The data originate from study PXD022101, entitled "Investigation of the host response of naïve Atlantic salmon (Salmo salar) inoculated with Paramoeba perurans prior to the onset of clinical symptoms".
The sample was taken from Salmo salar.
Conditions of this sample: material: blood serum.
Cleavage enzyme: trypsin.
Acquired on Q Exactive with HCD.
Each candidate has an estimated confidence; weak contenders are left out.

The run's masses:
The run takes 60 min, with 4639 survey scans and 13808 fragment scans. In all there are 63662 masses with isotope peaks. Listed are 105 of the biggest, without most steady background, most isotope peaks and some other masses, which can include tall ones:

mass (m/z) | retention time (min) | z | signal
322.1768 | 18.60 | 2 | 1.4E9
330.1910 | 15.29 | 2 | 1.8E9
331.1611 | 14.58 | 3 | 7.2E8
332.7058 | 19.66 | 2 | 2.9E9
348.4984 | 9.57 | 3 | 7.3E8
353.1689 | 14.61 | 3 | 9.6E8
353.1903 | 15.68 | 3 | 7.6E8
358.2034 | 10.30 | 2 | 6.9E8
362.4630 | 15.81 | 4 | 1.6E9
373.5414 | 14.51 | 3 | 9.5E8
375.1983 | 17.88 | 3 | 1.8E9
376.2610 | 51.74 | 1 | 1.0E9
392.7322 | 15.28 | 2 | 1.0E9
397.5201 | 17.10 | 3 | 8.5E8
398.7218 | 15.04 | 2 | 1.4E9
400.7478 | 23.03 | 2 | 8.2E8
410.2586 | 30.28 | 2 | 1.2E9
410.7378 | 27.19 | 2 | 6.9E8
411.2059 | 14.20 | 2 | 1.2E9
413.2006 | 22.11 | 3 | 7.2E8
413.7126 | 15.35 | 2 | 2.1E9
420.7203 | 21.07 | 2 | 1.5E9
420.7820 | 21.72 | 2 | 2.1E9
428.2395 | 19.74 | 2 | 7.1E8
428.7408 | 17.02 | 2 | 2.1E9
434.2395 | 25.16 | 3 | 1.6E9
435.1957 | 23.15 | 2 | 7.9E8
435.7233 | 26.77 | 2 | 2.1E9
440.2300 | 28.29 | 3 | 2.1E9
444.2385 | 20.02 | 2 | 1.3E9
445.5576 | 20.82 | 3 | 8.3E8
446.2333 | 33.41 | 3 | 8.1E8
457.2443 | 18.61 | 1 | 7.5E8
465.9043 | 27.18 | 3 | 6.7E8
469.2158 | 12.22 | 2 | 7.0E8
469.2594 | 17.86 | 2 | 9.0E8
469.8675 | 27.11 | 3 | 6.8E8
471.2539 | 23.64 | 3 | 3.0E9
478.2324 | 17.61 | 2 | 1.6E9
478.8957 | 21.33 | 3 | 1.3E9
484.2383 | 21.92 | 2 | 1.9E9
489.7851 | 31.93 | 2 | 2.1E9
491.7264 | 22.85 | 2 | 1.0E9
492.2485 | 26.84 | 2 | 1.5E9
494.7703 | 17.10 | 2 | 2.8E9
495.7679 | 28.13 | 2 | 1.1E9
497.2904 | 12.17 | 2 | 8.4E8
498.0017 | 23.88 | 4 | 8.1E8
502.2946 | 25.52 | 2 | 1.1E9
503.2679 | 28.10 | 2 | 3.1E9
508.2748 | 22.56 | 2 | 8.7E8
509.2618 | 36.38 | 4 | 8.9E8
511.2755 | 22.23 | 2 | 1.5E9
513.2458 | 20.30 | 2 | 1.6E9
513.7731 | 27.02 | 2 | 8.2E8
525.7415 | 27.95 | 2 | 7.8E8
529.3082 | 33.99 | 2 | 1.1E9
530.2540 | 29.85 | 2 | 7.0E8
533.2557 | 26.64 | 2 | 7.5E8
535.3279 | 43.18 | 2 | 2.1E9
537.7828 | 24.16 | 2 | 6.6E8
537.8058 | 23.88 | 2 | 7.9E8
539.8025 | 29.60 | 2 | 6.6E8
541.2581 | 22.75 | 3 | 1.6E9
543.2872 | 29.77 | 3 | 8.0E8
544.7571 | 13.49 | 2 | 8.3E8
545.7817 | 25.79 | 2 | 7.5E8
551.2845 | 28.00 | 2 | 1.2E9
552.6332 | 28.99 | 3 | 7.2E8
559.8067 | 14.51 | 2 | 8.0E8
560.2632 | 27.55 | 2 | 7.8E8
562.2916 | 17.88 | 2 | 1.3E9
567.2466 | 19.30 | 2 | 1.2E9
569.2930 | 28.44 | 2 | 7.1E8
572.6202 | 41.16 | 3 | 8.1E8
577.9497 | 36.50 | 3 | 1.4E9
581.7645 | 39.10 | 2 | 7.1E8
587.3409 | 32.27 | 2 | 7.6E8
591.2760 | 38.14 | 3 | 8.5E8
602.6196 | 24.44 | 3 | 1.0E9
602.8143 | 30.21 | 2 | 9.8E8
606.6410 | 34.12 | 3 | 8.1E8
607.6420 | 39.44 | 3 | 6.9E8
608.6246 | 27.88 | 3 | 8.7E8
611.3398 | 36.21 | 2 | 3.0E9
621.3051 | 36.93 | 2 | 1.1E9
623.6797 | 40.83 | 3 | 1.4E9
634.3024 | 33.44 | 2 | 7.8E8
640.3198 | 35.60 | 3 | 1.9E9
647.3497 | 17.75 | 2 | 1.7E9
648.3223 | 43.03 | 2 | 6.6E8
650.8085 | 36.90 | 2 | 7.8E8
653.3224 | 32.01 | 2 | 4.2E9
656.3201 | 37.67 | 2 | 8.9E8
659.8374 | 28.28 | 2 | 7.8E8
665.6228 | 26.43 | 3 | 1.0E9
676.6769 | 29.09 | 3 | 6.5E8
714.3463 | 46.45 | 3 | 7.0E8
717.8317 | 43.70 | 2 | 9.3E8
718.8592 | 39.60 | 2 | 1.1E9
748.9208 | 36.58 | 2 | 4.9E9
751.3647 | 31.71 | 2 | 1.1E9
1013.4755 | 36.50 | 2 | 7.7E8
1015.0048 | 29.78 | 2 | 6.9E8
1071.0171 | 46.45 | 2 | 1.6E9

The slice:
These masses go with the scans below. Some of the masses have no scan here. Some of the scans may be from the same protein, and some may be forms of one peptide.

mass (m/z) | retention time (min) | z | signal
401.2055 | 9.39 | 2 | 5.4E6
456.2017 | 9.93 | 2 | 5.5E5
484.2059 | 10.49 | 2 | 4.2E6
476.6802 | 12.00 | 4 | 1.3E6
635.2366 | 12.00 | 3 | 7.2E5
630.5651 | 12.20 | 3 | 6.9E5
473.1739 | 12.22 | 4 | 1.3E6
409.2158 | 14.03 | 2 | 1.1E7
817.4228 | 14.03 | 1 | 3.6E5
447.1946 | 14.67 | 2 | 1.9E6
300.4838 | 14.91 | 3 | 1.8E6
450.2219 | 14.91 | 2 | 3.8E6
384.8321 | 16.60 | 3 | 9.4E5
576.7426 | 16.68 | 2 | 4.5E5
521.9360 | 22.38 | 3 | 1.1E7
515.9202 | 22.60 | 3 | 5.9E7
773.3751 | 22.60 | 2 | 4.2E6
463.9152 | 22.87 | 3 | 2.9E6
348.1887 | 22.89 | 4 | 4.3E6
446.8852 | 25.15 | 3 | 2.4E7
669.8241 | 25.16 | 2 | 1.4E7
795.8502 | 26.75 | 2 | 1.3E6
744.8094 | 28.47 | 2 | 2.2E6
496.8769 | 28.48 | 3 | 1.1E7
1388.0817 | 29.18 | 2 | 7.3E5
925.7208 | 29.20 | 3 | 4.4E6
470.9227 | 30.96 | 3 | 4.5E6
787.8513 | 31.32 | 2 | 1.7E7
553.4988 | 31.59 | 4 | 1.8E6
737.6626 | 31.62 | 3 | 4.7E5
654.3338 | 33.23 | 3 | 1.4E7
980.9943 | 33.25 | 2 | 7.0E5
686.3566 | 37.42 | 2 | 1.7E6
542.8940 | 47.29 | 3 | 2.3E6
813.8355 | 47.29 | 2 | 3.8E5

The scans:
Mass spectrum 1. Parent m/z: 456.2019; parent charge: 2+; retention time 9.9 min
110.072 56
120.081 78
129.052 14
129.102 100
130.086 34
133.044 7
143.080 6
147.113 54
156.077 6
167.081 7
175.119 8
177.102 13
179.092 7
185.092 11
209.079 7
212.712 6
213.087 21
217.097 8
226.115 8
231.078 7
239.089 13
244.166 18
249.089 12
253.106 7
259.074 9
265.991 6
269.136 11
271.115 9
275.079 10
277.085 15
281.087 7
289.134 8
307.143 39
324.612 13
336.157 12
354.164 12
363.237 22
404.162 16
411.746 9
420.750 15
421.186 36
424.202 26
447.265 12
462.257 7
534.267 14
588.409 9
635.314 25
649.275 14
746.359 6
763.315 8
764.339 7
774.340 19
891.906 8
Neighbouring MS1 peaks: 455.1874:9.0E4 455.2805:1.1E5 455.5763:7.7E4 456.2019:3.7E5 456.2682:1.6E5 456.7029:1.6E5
Peak identities: y1 at 147.113, y2 at 307.143, y3 at 421.186, y4 at 534.267, y5 at 635.314, b2 at 277.085, y1-H2O at 129.102, y1-NH3 at 130.086, y2-H2O at 289.134, y3-NH3 at 404.162, b2-CH4SO at 213.087, b2-H2O at 259.074, a2 at 249.089, precursor-CH4SO^2+ at 424.202, C(cam) immonium at 133.044
Possible identities:
* M[+15.9949]ETLNC[+57.0215]K (confidence 0.99)
Source protein: Complement component C6 (CO6, C0H9G0)

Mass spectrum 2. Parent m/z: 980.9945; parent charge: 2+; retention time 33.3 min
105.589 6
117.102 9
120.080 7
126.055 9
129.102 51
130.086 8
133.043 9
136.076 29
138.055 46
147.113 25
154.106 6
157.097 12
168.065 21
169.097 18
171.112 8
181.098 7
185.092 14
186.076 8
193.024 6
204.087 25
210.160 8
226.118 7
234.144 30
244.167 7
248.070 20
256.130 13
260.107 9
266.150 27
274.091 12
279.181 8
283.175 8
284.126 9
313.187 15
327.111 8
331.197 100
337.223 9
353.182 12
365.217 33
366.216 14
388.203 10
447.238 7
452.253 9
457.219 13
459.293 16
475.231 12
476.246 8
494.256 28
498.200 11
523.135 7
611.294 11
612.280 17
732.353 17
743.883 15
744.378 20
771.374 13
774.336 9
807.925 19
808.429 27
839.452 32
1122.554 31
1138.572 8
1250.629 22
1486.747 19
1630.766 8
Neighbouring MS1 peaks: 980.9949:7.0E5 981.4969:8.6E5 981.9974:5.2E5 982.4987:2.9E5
Peak identities: y1 at 147.113, y2 at 234.144, y3 at 331.197, y4 at 494.256, y14 at 1486.747, y14^2+ at 743.883, b3 at 388.203, b4 at 475.231, b8 at 839.452, b11 at 1122.554, b15 at 1630.766, y1-H2O at 129.102, y1-NH3 at 130.086, y3-H2O at 313.187, y4-H2O at 476.246, b2-H2O at 210.160, b4-H2O at 457.219, a4 at 447.238, int PPA at 266.150, int PEG at 284.126, int SPPA at 353.182, int PPAV at 365.217, C(cam) immonium at 133.043, Y immonium at 136.076, y14^2+ M+1 at 744.378
Possible identities:
* KVC[+57.0215]SPPAVPEGMTLYPSK (confidence 0.90)
Source protein: Complement component C6 (CO6, C0H9G0)

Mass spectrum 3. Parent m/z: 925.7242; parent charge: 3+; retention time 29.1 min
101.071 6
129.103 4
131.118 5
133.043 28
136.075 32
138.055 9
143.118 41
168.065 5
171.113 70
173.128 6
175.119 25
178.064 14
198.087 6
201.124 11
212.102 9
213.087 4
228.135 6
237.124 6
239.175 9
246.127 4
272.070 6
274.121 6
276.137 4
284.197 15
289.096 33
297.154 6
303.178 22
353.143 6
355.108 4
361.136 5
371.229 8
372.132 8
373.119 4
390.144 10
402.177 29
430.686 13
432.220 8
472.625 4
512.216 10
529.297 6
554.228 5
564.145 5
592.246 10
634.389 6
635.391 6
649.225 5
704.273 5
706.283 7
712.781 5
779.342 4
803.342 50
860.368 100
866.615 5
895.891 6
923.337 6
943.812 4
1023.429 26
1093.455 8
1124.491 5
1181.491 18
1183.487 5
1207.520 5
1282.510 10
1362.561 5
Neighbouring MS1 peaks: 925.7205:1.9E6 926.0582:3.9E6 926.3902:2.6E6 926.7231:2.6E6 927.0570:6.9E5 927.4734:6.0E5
Peak identities: y1 at 175.119, y2 at 303.178, y3 at 432.220, y4 at 592.246, y6 at 803.342, y6^2+ at 402.177, y7 at 860.368, y7^2+ at 430.686, y8 at 1023.429, y8^2+ at 512.216, y10 at 1181.491, b2 at 171.113, b3 at 284.197, b4 at 371.229, b6 at 529.297, y9-NH3^2+ at 554.228, a2 at 143.118, int LS-CO at 173.128, int LS at 201.124, int PN at 212.102, int C[+57.0215]I-CO at 246.127, int C[+57.0215]I at 274.121, int C[+57.0215]Q at 289.096, int SGTD at 361.136, int PNC[+57.0215] at 372.132, int C[+57.0215]QT at 390.144, Q immonium at 101.071, C(cam) immonium at 133.043, Y immonium at 136.075
Possible identities:
* AVLSGTDC[+57.0215]QC[+57.0215]IC[+57.0215]QTGTYGPNC[+57.0215]EQR (confidence 0.99)
Source protein: Complement component C6 (CO6, C0H9G0)

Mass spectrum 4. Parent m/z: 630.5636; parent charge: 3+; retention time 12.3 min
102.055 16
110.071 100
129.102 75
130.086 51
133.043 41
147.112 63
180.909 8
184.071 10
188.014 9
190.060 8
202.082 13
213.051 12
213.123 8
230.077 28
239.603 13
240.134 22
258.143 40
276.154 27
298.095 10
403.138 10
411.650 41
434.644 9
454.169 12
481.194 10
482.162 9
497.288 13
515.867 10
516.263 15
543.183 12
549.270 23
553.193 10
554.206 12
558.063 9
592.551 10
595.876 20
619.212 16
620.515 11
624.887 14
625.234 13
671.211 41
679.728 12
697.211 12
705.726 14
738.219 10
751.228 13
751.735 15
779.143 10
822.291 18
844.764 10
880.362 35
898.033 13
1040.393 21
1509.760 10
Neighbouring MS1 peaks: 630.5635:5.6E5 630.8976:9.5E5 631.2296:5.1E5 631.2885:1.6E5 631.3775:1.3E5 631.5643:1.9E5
Peak identities: y1 at 147.112, y2 at 276.154, y4 at 549.270, y7 at 880.362, y8 at 1040.393, y12^3+ at 515.867, y13^3+ at 554.206, y14^3+ at 592.551, b2 at 230.077, b4 at 482.162, b5 at 553.193, b11^2+ at 671.211, b12^2+ at 751.228, y1-H2O at 129.102, y1-NH3 at 130.086, y2-H2O at 258.143, y13-NH3^2+ at 822.291, b2-NH3 at 213.051, a2 at 202.082, a4 at 454.169, precursor-NH3^3+ at 624.887, int C[+57.0215]H at 298.095, E immonium at 102.055, H immonium at 110.071, C(cam) immonium at 133.043, b12^2+ M+1 at 751.735
Possible identities:
* NDDHAC[+57.0215]HC[+57.0215]SEDC[+57.0215]LEK (confidence 0.99)
Source protein: a variant or close relative of Ectonucleotide pyrophosphatase/phosphodiesterase family member 2 isoform X1 (LOC100380685, A0A1S3M2P8)

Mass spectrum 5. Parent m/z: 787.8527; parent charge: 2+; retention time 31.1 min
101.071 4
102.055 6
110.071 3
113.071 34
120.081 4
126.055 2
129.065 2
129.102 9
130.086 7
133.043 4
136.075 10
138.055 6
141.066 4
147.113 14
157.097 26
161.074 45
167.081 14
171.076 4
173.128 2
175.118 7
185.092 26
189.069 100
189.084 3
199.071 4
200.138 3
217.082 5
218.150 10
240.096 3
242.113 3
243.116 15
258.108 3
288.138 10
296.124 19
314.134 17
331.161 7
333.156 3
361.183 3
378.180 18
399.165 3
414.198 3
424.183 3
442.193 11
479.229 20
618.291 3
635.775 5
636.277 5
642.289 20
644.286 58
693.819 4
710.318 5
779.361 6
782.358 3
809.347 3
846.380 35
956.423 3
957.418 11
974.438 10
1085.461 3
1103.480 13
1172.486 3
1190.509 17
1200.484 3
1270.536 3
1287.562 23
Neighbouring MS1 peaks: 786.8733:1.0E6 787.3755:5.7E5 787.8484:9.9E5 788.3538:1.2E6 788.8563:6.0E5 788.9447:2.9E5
Peak identities: y1 at 147.113, y2 at 218.150, y3 at 378.180, y4 at 479.229, y5 at 642.289, y7 at 846.380, y8 at 974.438, y9 at 1103.480, y10 at 1190.509, y11 at 1287.562, y11^2+ at 644.286, y12^2+ at 693.819, b2 at 189.069, b3 at 288.138, y1-H2O at 129.102, y1-NH3 at 130.086, y2-H2O at 200.138, y8-H2O at 956.423, y8-NH3 at 957.418, y9-H2O at 1085.461, y11-NH3 at 1270.536, y11-NH3^2+ at 635.775, a2 at 161.074, int PS-CO at 157.097, int PS-H2O at 167.081, int PS at 185.092, int SE-H2O at 199.071, int SE at 217.082, int EQ-H2O at 240.096, int EQ at 258.108, int PSE-H2O at 296.124, int PSE at 314.134, int QGF at 333.156, int PSEQ at 442.193, Q immonium at 101.071, E immonium at 102.055, F immonium at 120.081, C(cam) immonium at 133.043, Y immonium at 136.075, y11-NH3^2+ M+1 at 636.277
Possible identities:
* GMVPSEQGFYTC[+57.0215]AK (confidence 0.99)
Source protein: Complement component C6 (CO6, C0H9G0)

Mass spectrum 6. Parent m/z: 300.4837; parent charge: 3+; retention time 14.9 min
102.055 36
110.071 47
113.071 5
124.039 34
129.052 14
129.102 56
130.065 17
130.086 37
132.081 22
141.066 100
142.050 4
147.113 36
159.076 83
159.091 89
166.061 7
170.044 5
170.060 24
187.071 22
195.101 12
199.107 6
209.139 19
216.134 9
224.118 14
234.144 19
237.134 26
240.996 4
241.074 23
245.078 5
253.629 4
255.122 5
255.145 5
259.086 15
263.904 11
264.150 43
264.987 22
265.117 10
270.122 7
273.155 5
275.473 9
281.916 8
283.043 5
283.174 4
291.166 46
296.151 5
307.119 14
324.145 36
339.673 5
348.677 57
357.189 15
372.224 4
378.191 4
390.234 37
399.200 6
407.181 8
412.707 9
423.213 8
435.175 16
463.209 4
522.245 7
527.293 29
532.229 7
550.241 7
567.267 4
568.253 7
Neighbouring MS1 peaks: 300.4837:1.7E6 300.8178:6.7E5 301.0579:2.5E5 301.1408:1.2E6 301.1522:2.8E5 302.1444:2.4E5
Peak identities: y1 at 147.113, y2 at 234.144, y3 at 291.166, y4 at 390.234, y5 at 527.293, y5^2+ at 264.150, y6^2+ at 357.189, b2 at 187.071, y1-H2O at 129.102, y1-NH3 at 130.086, y2-H2O at 216.134, y3-H2O at 273.155, y4-H2O at 372.224, y5-H2O^2+ at 255.145, y6-NH3^2+ at 348.677, y7-H2O^2+ at 412.707, a2 at 159.076, int HV-CO at 209.139, int HV at 237.134, int WH-CO at 296.151, int WH at 324.145, int WHV at 423.213, E immonium at 102.055, H immonium at 110.071, W immonium at 159.091
Possible identities:
* GEWHVGSK (confidence 0.99)
Source protein: Complement component C6 (CO6, C0H9G0)

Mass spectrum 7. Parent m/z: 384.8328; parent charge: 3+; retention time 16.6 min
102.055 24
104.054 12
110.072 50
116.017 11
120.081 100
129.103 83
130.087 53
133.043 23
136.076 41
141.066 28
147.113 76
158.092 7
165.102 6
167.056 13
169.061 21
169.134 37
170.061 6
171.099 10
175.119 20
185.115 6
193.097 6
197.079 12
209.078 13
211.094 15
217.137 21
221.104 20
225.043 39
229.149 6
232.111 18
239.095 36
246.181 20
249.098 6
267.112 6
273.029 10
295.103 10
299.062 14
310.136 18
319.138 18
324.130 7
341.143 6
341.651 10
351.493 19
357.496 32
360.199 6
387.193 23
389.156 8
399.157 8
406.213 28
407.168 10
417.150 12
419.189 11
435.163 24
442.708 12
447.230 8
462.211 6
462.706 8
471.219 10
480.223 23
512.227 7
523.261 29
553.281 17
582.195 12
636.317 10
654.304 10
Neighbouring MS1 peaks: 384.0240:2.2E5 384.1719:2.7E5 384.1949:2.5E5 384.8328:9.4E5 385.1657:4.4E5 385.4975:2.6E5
Peak identities: y1 at 147.113, y2 at 246.181, y3 at 406.213, y4 at 553.281, y6^2+ at 419.189, y8^2+ at 512.227, y1-H2O at 129.103, y1-NH3 at 130.087, y5-CH4SO at 636.317, y6-CH4SO^2+ at 387.193, y8-CH4SO^2+ at 480.223, b2-H2O at 169.061, b4-H2O at 435.163, b5-H2O at 582.195, a1 at 102.055, int GEH at 324.130, M immonium at 104.054, H immonium at 110.072, F immonium at 120.081, C(cam) immonium at 133.043
Possible identities:
* EGEHM[+15.9949]FC[+57.0215]VK (confidence 0.99)
Source protein: Complement component C6 (CO6, C0H9G0)

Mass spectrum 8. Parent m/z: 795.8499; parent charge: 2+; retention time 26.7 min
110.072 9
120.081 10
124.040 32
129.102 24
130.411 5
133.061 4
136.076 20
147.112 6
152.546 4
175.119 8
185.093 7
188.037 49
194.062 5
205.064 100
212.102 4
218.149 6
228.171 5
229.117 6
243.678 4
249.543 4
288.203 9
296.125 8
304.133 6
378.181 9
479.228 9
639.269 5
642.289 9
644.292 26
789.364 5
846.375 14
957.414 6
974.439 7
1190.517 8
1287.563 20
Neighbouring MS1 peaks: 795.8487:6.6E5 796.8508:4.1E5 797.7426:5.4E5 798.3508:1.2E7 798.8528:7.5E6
Against scan 5, the neutral mass is about 15.99 Da heavier. Recurring here: scan 5's y3, y4, y5, y7, y8, y10, y11 and y11^2+. Shifted by that mass: that scan's b2 to 205.064, b3 to 304.133.
Peak identities: y1 at 147.112, y2 at 218.149, y3 at 378.181, y4 at 479.228, y5 at 642.289, y6 at 789.364, y7 at 846.375, y8 at 974.439, y10 at 1190.517, y11 at 1287.563, y11^2+ at 644.292, b2 at 205.064, b3 at 304.133, y1-H2O at 129.102, y8-NH3 at 957.414, int PS at 185.093, F immonium at 120.081, Y immonium at 136.076
Possible identities:
* GM[+15.9949]VPSEQGFYTC[+57.0215]AK (confidence 0.99)
Source protein: Complement component C6 (CO6, C0H9G0)

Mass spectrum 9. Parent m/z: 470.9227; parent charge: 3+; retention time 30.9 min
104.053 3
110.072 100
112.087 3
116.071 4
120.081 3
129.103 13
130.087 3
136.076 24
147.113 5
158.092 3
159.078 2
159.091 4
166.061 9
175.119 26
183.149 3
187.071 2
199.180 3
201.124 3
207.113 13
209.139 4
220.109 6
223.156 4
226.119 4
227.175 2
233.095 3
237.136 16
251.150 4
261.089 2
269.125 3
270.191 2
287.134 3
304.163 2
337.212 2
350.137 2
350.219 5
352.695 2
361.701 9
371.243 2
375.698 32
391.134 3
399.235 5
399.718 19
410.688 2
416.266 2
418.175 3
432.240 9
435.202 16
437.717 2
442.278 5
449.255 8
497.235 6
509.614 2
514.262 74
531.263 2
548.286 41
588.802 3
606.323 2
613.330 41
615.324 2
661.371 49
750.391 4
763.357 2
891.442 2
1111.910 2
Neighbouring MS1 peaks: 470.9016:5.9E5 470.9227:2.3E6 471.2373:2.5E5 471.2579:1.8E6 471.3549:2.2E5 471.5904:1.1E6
Peak identities: y1 at 175.119, y2 at 304.163, y3 at 435.202, y4 at 548.286, y5 at 661.371, y6^2+ at 399.718, y7^2+ at 449.255, b2 at 270.191, b3 at 399.235, b4 at 514.262, b5 at 613.330, b6 at 750.391, b6^2+ at 375.698, b7^2+ at 432.240, y1-NH3 at 158.092, y2-NH3 at 287.134, y3-NH3 at 418.175, y4-NH3 at 531.263, b4-NH3 at 497.235, a3 at 371.243, int LL-CO at 199.180, int VH-CO at 209.139, int HL-CO at 223.156, int LL at 227.175, int ME-CO at 233.095, int VH at 237.136, int HL at 251.150, int ME at 261.089, int VHL at 350.219, M immonium at 104.053, H immonium at 110.072, R-NH3 immonium at 112.087
Possible identities:
* RIEDVHLLMER (confidence 0.99)
Source protein: a variant or close relative of Ectonucleotide pyrophosphatase/phosphodiesterase family member 2 isoform X1 (LOC100380685, A0A1S3M2P8)

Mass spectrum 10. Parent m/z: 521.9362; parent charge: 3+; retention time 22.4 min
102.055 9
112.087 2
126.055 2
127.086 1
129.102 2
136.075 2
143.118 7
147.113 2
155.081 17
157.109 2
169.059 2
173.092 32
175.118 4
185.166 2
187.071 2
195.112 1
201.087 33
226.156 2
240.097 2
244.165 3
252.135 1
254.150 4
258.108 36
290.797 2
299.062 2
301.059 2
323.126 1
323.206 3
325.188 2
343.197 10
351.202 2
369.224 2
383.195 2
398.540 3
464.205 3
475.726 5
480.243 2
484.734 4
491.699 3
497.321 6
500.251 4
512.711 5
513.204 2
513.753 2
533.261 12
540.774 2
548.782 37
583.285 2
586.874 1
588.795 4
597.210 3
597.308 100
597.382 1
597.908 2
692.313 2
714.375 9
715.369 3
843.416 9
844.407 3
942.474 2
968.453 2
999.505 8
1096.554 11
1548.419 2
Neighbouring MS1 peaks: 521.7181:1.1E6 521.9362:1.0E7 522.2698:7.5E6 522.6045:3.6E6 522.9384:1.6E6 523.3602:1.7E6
Peak identities: y1 at 147.113, y2 at 244.165, y4 at 497.321, y6 at 714.375, y7 at 843.416, y8 at 942.474, y9 at 999.505, y9^2+ at 500.251, y10 at 1096.554, y10^2+ at 548.782, y11^2+ at 597.308, b2 at 201.087, b3 at 258.108, y1-H2O at 129.102, y2-H2O at 226.156, y11-NH3^2+ at 588.795, b3-H2O at 240.097, a2 at 173.092, int PG-CO at 127.086, int PG at 155.081, int EG-H2O at 169.059, int EG at 187.071, int PP at 195.112, int PPG at 252.135, int PGV at 254.150, int PPGV at 351.202, int PGVE at 383.195, int PPGVE at 480.243, E immonium at 102.055, R-NH3 immonium at 112.087
Possible identities:
* AEGLPPGVEGC[+57.0215]PRPK (confidence 0.99)
Source protein: Complement component C6 (CO6, C0H9G0)

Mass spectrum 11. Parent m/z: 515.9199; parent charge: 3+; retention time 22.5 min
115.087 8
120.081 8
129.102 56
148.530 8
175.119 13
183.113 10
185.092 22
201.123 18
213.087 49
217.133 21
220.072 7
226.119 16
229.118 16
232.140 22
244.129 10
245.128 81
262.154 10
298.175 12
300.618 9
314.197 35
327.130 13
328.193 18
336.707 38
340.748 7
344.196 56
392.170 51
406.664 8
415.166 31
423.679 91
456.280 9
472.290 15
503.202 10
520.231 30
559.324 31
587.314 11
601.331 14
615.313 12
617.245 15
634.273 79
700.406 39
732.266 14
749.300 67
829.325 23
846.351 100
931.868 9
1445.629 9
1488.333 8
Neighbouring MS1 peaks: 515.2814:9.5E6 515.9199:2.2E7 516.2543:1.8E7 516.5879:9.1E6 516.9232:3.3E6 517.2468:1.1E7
Peak identities: y1 at 175.119, y2 at 232.140, y3 at 392.170, y4 at 520.231, y5 at 634.273, y6 at 749.300, y7 at 846.351, y7^2+ at 423.679, b2 at 229.118, b5 at 601.331, b6 at 700.406, y4-NH3 at 503.202, y5-NH3 at 617.245, y6-NH3 at 732.266, y7-NH3 at 829.325, y7-NH3^2+ at 415.166, a2 at 201.123, int PD-CO at 185.092, int PD at 213.087, int PF-CO at 217.133, int DK at 244.129, int PF at 245.128, int PDN at 327.130, int PFV at 344.196, int KPFV at 472.290, F immonium at 120.081
Possible identities:
* IDKPFVPDNQC[+57.0215]GR (confidence 0.99)
Source protein: Complement component C6 (CO6, C0H9G0)

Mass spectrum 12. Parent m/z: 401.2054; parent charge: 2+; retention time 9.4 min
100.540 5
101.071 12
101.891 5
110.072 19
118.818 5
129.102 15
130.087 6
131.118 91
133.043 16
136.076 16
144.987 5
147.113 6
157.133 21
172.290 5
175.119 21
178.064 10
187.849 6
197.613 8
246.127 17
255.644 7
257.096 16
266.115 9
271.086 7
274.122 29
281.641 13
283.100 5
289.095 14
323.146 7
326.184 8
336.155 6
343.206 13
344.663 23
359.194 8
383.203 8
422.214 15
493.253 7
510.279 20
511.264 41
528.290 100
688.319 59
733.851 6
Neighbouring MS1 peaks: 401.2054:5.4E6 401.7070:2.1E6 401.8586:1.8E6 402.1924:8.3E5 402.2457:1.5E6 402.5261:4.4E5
Peak identities: y1 at 175.119, y3 at 343.206, y5 at 528.290, y6 at 688.319, y6^2+ at 344.663, b2 at 274.122, y3-NH3 at 326.184, y4-NH3 at 383.203, y5-NH3 at 511.264, a2 at 246.127, int C[+57.0215]Q at 289.095, Q immonium at 101.071, C(cam) immonium at 133.043
Possible identities:
* LC[+57.0215]QGPAR (confidence 0.95)
Source protein: Complement component C6 (CO6, C0H9G0)

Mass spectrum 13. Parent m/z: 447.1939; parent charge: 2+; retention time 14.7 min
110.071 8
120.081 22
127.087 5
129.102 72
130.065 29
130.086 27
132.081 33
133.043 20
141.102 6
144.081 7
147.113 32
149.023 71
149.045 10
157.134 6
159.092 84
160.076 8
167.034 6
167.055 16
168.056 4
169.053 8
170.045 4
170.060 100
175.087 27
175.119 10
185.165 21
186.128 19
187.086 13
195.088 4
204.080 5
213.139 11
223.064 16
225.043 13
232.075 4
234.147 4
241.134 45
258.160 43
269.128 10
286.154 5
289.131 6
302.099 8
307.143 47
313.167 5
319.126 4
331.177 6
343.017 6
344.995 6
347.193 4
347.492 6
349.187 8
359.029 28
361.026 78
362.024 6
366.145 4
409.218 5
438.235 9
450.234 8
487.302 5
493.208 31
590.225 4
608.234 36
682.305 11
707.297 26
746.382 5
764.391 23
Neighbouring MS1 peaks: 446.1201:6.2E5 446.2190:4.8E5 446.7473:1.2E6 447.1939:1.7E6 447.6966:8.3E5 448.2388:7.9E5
Peak identities: y1 at 147.113, y2 at 307.143, y4 at 493.208, y5 at 608.234, y6 at 707.297, b2 at 286.154, y1-H2O at 129.102, y1-NH3 at 130.086, y2-H2O at 289.131, y5-H2O at 590.225, a2 at 258.160, int DGE at 302.099, C(cam) immonium at 133.043, W immonium at 159.092
Possible identities:
* WVDGEC[+57.0215]K (confidence 0.99)
Source protein: Ectonucleotide pyrophosphatase/phosphodiesterase family member 2 isoform X1 (LOC100380685, A0A1S3M2P8)

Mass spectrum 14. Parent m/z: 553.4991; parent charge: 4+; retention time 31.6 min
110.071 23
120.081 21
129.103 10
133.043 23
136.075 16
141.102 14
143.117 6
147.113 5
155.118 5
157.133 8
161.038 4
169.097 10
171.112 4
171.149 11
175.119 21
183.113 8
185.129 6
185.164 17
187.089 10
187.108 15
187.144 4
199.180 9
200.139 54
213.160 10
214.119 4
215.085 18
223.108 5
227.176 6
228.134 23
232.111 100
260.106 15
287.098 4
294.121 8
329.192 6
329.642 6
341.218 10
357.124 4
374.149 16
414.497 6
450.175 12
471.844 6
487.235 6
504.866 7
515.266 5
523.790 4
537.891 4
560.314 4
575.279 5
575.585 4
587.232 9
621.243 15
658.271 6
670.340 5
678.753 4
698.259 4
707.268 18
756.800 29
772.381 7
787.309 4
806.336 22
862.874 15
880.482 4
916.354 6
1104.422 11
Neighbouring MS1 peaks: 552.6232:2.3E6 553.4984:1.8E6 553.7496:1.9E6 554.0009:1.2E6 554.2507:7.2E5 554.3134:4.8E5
Peak identities: y1 at 175.119, y3 at 450.175, y4 at 587.232, y4^2+ at 294.121, y5 at 658.271, y5^2+ at 329.642, y6 at 787.309, y7 at 916.354, y9 at 1104.422, y10^2+ at 621.243, y10^3+ at 414.497, y11^2+ at 678.753, y12^2+ at 707.268, y12^3+ at 471.844, y13^2+ at 756.800, y13^3+ at 504.866, y14^2+ at 806.336, y14^3+ at 537.891, y15^2+ at 862.874, y15^3+ at 575.585, b2 at 260.106, b3 at 374.149, b4 at 487.235, y12-H2O^2+ at 698.259, b3-NH3 at 357.124, a1 at 133.043, a2 at 232.111, int IV-CO at 185.164, int II-CO at 199.180, int NI-CO at 200.139, int IV at 213.160, int VN at 214.119, int II at 227.176, int NI at 228.134, int NII at 341.218, H immonium at 110.071
Possible identities:
* C[+57.0215]VNIIVVGDHGMEEAHC[+57.0215]DR (confidence 0.99)
Source protein: Ectonucleotide pyrophosphatase/phosphodiesterase family member 2 isoform X1 (LOC100380685, A0A1S3M2P8)

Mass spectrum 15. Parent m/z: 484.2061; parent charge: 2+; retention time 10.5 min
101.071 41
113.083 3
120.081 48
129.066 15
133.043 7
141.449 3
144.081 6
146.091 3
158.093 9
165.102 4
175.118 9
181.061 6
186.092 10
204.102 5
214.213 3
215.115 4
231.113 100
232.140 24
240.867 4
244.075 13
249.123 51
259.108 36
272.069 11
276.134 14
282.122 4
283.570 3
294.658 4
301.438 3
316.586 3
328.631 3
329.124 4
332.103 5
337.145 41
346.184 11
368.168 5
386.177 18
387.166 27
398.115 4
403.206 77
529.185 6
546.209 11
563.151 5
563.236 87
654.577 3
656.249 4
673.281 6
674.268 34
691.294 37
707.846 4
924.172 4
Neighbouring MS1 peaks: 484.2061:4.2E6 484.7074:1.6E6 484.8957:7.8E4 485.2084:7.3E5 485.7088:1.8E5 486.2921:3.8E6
Peak identities: y1 at 175.118, y2 at 232.140, y3 at 346.184, y4 at 403.206, y5 at 563.236, y5^2+ at 282.122, y6 at 691.294, y1-NH3 at 158.093, y2-NH3 at 215.115, y4-NH3 at 386.177, y5-NH3 at 546.209, y6-NH3 at 674.268, b2-H2O at 259.108, b3-H2O at 387.166, a2 at 249.123, int FQ at 276.134, int C[+57.0215]GN at 332.103, Q immonium at 101.071, F immonium at 120.081, C(cam) immonium at 133.043
Possible identities:
* EFQC[+57.0215]GNGR (confidence 0.99)
Source protein: Complement component C6 (CO6, C0H9G0)

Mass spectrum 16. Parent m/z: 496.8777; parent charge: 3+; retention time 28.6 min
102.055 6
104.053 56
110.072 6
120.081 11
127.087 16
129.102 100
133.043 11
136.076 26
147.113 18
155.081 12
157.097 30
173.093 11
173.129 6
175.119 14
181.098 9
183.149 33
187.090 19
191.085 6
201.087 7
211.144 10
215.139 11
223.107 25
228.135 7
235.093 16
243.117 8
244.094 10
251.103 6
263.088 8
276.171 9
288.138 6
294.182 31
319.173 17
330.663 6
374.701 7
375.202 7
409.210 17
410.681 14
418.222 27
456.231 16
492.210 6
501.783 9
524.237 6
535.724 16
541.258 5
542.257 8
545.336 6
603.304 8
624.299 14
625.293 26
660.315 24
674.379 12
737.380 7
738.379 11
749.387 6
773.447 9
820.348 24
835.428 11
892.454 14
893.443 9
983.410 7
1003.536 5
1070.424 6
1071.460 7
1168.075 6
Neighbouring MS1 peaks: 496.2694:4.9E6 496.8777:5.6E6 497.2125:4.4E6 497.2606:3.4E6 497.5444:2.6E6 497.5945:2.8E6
Peak identities: y1 at 175.119, y3 at 319.173, y4 at 456.231, y5 at 603.304, y6 at 660.315, y6^2+ at 330.663, y7 at 820.348, y7^2+ at 410.681, y8 at 983.410, y8^2+ at 492.210, y9^2+ at 535.724, b2 at 157.097, b3 at 288.138, a2 at 129.102, int SY-CO at 223.107, int MM-CO at 235.093, int SY at 251.103, int MM at 263.088, M immonium at 104.053, H immonium at 110.072, F immonium at 120.081, C(cam) immonium at 133.043, Y immonium at 136.076
Possible identities:
* GVMMSYC[+57.0215]GFHSGR (confidence 0.99)
Source protein: Complement component C6 (CO6, C0H9G0)

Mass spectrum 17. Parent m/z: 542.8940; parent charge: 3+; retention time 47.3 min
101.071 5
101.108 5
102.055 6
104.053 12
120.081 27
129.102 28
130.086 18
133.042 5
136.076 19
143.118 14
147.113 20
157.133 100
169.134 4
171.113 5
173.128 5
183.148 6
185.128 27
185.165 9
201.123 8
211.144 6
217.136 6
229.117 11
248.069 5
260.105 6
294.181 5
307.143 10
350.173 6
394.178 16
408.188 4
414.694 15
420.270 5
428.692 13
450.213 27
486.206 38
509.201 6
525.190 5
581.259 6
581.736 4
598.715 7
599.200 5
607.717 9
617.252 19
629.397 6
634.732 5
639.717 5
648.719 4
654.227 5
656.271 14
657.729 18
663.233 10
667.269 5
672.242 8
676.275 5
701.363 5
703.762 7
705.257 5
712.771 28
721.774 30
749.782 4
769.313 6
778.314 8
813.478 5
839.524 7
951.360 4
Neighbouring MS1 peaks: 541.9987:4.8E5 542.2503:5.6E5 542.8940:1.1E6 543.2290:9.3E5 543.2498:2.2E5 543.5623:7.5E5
Peak identities: y1 at 147.113, y2 at 307.143, y3 at 394.178, y4 at 509.201, y5 at 656.271, y9^2+ at 607.717, y10^2+ at 672.242, y11^2+ at 721.774, y12^2+ at 778.314, b2 at 185.128, y1-H2O at 129.102, y1-NH3 at 130.086, y9-H2O^2+ at 598.715, y10-H2O^2+ at 663.233, y11-H2O^2+ at 712.771, y12-H2O^2+ at 769.313, a2 at 157.133, int VE-CO at 201.123, int VE at 229.117, int SC[+57.0215] at 248.069, K immonium at 101.108, E immonium at 102.055, F immonium at 120.081, C(cam) immonium at 133.042, Y immonium at 136.076
Possible identities:
* ALVEYLEDFDSC[+57.0215]K + a calcium ion in place of two protons (+37.947 Da) (site open) (confidence 0.90)
Source protein: Complement component C6 (CO6, C0H9G0)

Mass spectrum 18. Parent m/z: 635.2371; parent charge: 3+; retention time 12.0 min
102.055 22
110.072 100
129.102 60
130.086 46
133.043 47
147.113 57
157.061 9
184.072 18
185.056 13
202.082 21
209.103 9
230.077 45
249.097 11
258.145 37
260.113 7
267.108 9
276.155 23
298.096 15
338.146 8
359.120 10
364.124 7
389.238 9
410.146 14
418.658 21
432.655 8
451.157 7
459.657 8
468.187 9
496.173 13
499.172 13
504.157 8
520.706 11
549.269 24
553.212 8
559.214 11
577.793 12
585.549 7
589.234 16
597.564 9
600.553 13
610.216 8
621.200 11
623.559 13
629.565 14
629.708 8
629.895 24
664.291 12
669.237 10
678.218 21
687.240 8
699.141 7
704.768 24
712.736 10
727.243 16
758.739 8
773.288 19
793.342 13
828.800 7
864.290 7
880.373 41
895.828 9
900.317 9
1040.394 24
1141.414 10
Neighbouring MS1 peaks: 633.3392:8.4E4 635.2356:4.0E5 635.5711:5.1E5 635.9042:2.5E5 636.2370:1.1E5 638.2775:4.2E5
Peak identities: y1 at 147.113, y2 at 276.155, y3 at 389.238, y4 at 549.269, y5 at 664.291, y6 at 793.342, y7 at 880.373, y8 at 1040.394, y8^2+ at 520.706, y9^2+ at 589.234, y10^2+ at 669.237, y11^2+ at 704.768, y12^2+ at 773.288, b2 at 230.077, b3 at 359.120, b4 at 496.173, b6 at 727.243, b6^2+ at 364.124, b7 at 864.290, b7^2+ at 432.655, b11^2+ at 678.218, y1-H2O at 129.102, y1-NH3 at 130.086, y2-H2O at 258.145, y13-H2O^2+ at 828.800, b8-NH3^2+ at 504.157, a2 at 202.082, precursor-NH3^3+ at 629.565, int HA at 209.103, int EH-H2O at 249.097, int EH at 267.108, int C[+57.0215]H at 298.096, int EHA at 338.146, E immonium at 102.055, H immonium at 110.072, C(cam) immonium at 133.043, precursor-NH3^3+ M+1 at 629.895
Possible identities:
* NDEHAC[+57.0215]HC[+57.0215]SEDC[+57.0215]LEK (confidence 0.99)
Source protein: Ectonucleotide pyrophosphatase/phosphodiesterase family member 2 isoform X1 (LOC100380685, A0A1S3M2P8)

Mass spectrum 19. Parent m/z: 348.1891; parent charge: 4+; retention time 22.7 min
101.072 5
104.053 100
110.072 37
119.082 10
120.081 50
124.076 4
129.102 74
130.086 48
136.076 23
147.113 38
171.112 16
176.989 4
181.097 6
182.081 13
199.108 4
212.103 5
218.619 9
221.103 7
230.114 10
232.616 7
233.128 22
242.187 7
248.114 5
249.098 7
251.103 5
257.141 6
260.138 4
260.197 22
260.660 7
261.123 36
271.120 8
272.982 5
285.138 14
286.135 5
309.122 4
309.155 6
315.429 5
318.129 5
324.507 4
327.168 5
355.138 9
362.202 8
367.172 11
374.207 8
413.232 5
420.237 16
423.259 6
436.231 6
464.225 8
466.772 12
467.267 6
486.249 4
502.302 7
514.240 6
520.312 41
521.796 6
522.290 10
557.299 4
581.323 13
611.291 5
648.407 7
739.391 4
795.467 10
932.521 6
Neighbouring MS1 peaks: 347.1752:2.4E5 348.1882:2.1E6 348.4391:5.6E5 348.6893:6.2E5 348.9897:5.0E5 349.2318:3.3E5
Peak identities: y1 at 147.113, y2 at 260.197, y3 at 423.259, y4 at 520.312, y4^2+ at 260.660, y5 at 648.407, y6 at 795.467, y7 at 932.521, y7^2+ at 466.772, y9^2+ at 581.323, y10^3+ at 420.237, y10^4+ at 315.429, y1-H2O at 129.102, y1-NH3 at 130.086, y2-H2O at 242.187, y4-H2O at 502.302, y8-NH3^2+ at 522.290, int PT-CO at 171.112, int PT-H2O at 181.097, int PT at 199.108, int TQ-H2O at 212.103, int TQ at 230.114, int PY-CO at 233.128, int PY at 261.123, int PTQ-H2O at 309.155, int PTQ at 327.168, int TQH at 367.172, int PYL at 374.207, int HFK at 413.232, int PTQH at 464.225, int TQHF at 514.240, int PTQHF at 611.291, int PTQHFK at 739.391, Q immonium at 101.072, M immonium at 104.053, H immonium at 110.072, F immonium at 120.081, Y immonium at 136.076
Possible identities:
* MPTQHFKPYLK (confidence 0.99)
Source protein: Ectonucleotide pyrophosphatase/phosphodiesterase family member 2 isoform X1 (LOC100380685, A0A1S3M2P8)

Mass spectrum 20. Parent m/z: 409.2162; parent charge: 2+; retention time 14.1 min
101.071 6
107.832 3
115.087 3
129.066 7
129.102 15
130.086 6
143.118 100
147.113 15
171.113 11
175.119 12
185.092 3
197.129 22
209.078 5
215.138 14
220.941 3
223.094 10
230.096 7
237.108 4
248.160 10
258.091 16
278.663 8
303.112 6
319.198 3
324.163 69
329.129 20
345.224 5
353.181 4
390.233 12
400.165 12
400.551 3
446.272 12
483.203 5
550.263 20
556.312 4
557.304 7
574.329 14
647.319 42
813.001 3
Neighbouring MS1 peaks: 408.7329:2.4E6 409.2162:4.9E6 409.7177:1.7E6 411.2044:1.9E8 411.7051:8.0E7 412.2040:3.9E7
Peak identities: y1 at 147.113, y2 at 248.160, y3 at 319.198, y4 at 390.233, y5 at 550.263, y6 at 647.319, y6^2+ at 324.163, b2 at 171.113, y1-H2O at 129.102, y1-NH3 at 130.086, a2 at 143.118, int PC[+57.0215]-CO at 230.096, int PC[+57.0215] at 258.091, int C[+57.0215]AA at 303.112, int PC[+57.0215]A at 329.129, int PC[+57.0215]AA at 400.165
Possible identities:
* GIPC[+57.0215]AATK (confidence 0.99)
Source protein: Complement component C6 (CO6, C0H9G0)

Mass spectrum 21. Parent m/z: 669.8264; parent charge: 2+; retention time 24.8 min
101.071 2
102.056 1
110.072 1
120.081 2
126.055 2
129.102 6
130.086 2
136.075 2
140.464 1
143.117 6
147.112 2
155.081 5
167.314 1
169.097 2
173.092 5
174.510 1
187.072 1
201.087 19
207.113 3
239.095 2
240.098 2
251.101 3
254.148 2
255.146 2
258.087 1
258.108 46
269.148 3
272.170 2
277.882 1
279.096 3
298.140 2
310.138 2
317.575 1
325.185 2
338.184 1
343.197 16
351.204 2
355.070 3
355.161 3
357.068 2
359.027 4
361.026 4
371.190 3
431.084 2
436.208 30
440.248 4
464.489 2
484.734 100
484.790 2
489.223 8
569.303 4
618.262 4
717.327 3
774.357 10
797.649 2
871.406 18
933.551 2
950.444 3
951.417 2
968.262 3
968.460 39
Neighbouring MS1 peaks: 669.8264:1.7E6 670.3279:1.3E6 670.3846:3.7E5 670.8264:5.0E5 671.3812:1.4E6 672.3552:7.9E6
Compared with scan 10, the neutral mass is about 225.15 Da lighter. Shared peaks include that scan's b2 and b3. Shifted by that mass: that scan's y4 to 272.170 (y2 here), y6 to 489.223 (y4 here), y7 to 618.262 (y5 here), y8 to 717.327 (y6 here), y9 to 774.357 (y7 here).
Peak identities: y2 at 272.170, y4 at 489.223, y5 at 618.262, y6 at 717.327, y7 at 774.357, y8 at 871.406, y8^2+ at 436.208, y9 at 968.460, y9^2+ at 484.734, b2 at 201.087, b3 at 258.108, b4 at 371.190, y2-NH3 at 255.146, y9-H2O at 950.444, b3-H2O at 240.098, a2 at 173.092, a4 at 343.197, int PG at 155.081, int EG at 187.072, int PGV at 254.148, int PPGV at 351.204, E immonium at 102.056
Possible identities:
* AEGLPPGVEGC[+57.0215]PR (confidence 0.99)
Source protein: Complement component C6 (CO6, C0H9G0)

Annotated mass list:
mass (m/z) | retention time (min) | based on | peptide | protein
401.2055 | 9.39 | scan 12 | LC[+57.0215]QGPAR | CO6
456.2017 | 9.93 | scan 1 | M[+15.9949]ETLNC[+57.0215]K | CO6
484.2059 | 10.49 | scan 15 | EFQC[+57.0215]GNGR | CO6
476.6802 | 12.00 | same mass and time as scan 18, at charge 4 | NDEHAC[+57.0215]HC[+57.0215]SEDC[+57.0215]LEK | Ectonucleotide pyrophosphatase/phosphodiesterase family member 2 isoform X1 (A0A1S3M2P8)
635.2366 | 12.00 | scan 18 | NDEHAC[+57.0215]HC[+57.0215]SEDC[+57.0215]LEK | Ectonucleotide pyrophosphatase/phosphodiesterase family member 2 isoform X1 (A0A1S3M2P8)
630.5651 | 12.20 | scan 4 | NDDHAC[+57.0215]HC[+57.0215]SEDC[+57.0215]LEK | a variant or close relative of Ectonucleotide pyrophosphatase/phosphodiesterase family member 2 isoform X1 (A0A1S3M2P8)
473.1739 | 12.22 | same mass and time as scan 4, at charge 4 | NDDHAC[+57.0215]HC[+57.0215]SEDC[+57.0215]LEK | a variant or close relative of Ectonucleotide pyrophosphatase/phosphodiesterase family member 2 isoform X1 (A0A1S3M2P8)
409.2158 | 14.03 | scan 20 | GIPC[+57.0215]AATK | CO6
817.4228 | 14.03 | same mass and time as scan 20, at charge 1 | GIPC[+57.0215]AATK | CO6
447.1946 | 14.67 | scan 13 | WVDGEC[+57.0215]K | Ectonucleotide pyrophosphatase/phosphodiesterase family member 2 isoform X1 (A0A1S3M2P8)
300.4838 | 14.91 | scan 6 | GEWHVGSK | CO6
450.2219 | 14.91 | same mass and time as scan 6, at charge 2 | GEWHVGSK | CO6
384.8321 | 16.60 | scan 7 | EGEHM[+15.9949]FC[+57.0215]VK | CO6
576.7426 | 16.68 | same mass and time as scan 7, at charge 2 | EGEHM[+15.9949]FC[+57.0215]VK | CO6
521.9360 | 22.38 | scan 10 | AEGLPPGVEGC[+57.0215]PRPK | CO6
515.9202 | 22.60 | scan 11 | IDKPFVPDNQC[+57.0215]GR | CO6
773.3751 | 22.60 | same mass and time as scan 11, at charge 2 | IDKPFVPDNQC[+57.0215]GR | CO6
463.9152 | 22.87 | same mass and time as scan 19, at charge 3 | MPTQHFKPYLK | Ectonucleotide pyrophosphatase/phosphodiesterase family member 2 isoform X1 (A0A1S3M2P8)
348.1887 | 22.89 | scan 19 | MPTQHFKPYLK | Ectonucleotide pyrophosphatase/phosphodiesterase family member 2 isoform X1 (A0A1S3M2P8)
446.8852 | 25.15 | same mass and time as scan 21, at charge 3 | AEGLPPGVEGC[+57.0215]PR | CO6
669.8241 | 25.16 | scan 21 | AEGLPPGVEGC[+57.0215]PR | CO6
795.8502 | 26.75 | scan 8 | GM[+15.9949]VPSEQGFYTC[+57.0215]AK | CO6
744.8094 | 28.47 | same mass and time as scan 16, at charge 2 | GVMMSYC[+57.0215]GFHSGR | CO6
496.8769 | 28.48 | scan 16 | GVMMSYC[+57.0215]GFHSGR | CO6
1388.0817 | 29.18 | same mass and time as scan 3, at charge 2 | AVLSGTDC[+57.0215]QC[+57.0215]IC[+57.0215]QTGTYGPNC[+57.0215]EQR | CO6
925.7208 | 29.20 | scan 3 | AVLSGTDC[+57.0215]QC[+57.0215]IC[+57.0215]QTGTYGPNC[+57.0215]EQR | CO6
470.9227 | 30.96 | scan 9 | RIEDVHLLMER | a variant or close relative of Ectonucleotide pyrophosphatase/phosphodiesterase family member 2 isoform X1 (A0A1S3M2P8)
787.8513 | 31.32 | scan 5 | GMVPSEQGFYTC[+57.0215]AK | CO6
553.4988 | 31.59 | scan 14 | C[+57.0215]VNIIVVGDHGMEEAHC[+57.0215]DR | Ectonucleotide pyrophosphatase/phosphodiesterase family member 2 isoform X1 (A0A1S3M2P8)
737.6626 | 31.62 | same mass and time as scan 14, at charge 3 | C[+57.0215]VNIIVVGDHGMEEAHC[+57.0215]DR | Ectonucleotide pyrophosphatase/phosphodiesterase family member 2 isoform X1 (A0A1S3M2P8)
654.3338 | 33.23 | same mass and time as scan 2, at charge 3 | KVC[+57.0215]SPPAVPEGMTLYPSK | CO6
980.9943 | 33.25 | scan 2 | KVC[+57.0215]SPPAVPEGMTLYPSK | CO6
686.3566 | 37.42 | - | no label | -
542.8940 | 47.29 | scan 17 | ALVEYLEDFDSC[+57.0215]K + a calcium ion in place of two protons (+37.947 Da) (site open) | CO6
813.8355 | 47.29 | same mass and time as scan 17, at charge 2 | ALVEYLEDFDSC[+57.0215]K with a calcium ion in place of two protons (+37.947 Da) (unlocalised) | CO6

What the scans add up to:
- Scans 1, 2, 3, 5, 6, 7, 8, 10, 11, 12, 15, 16, 17, 20 and 21: 14 peptides of Complement component C6 (CO6, C0H9G0). These scans cover residues 136-150, 500-507, 514-526, 536-559, 604-610, 638-652, 706-723, 740-753, 769-789, 815-827 and 895-903 of its 940 residues.
- Scans 4, 9, 13, 14, 18 and 19: 6 peptides of Ectonucleotide pyrophosphatase/phosphodiesterase family member 2 isoform X1 (LOC100380685, A0A1S3M2P8) or of its close relatives.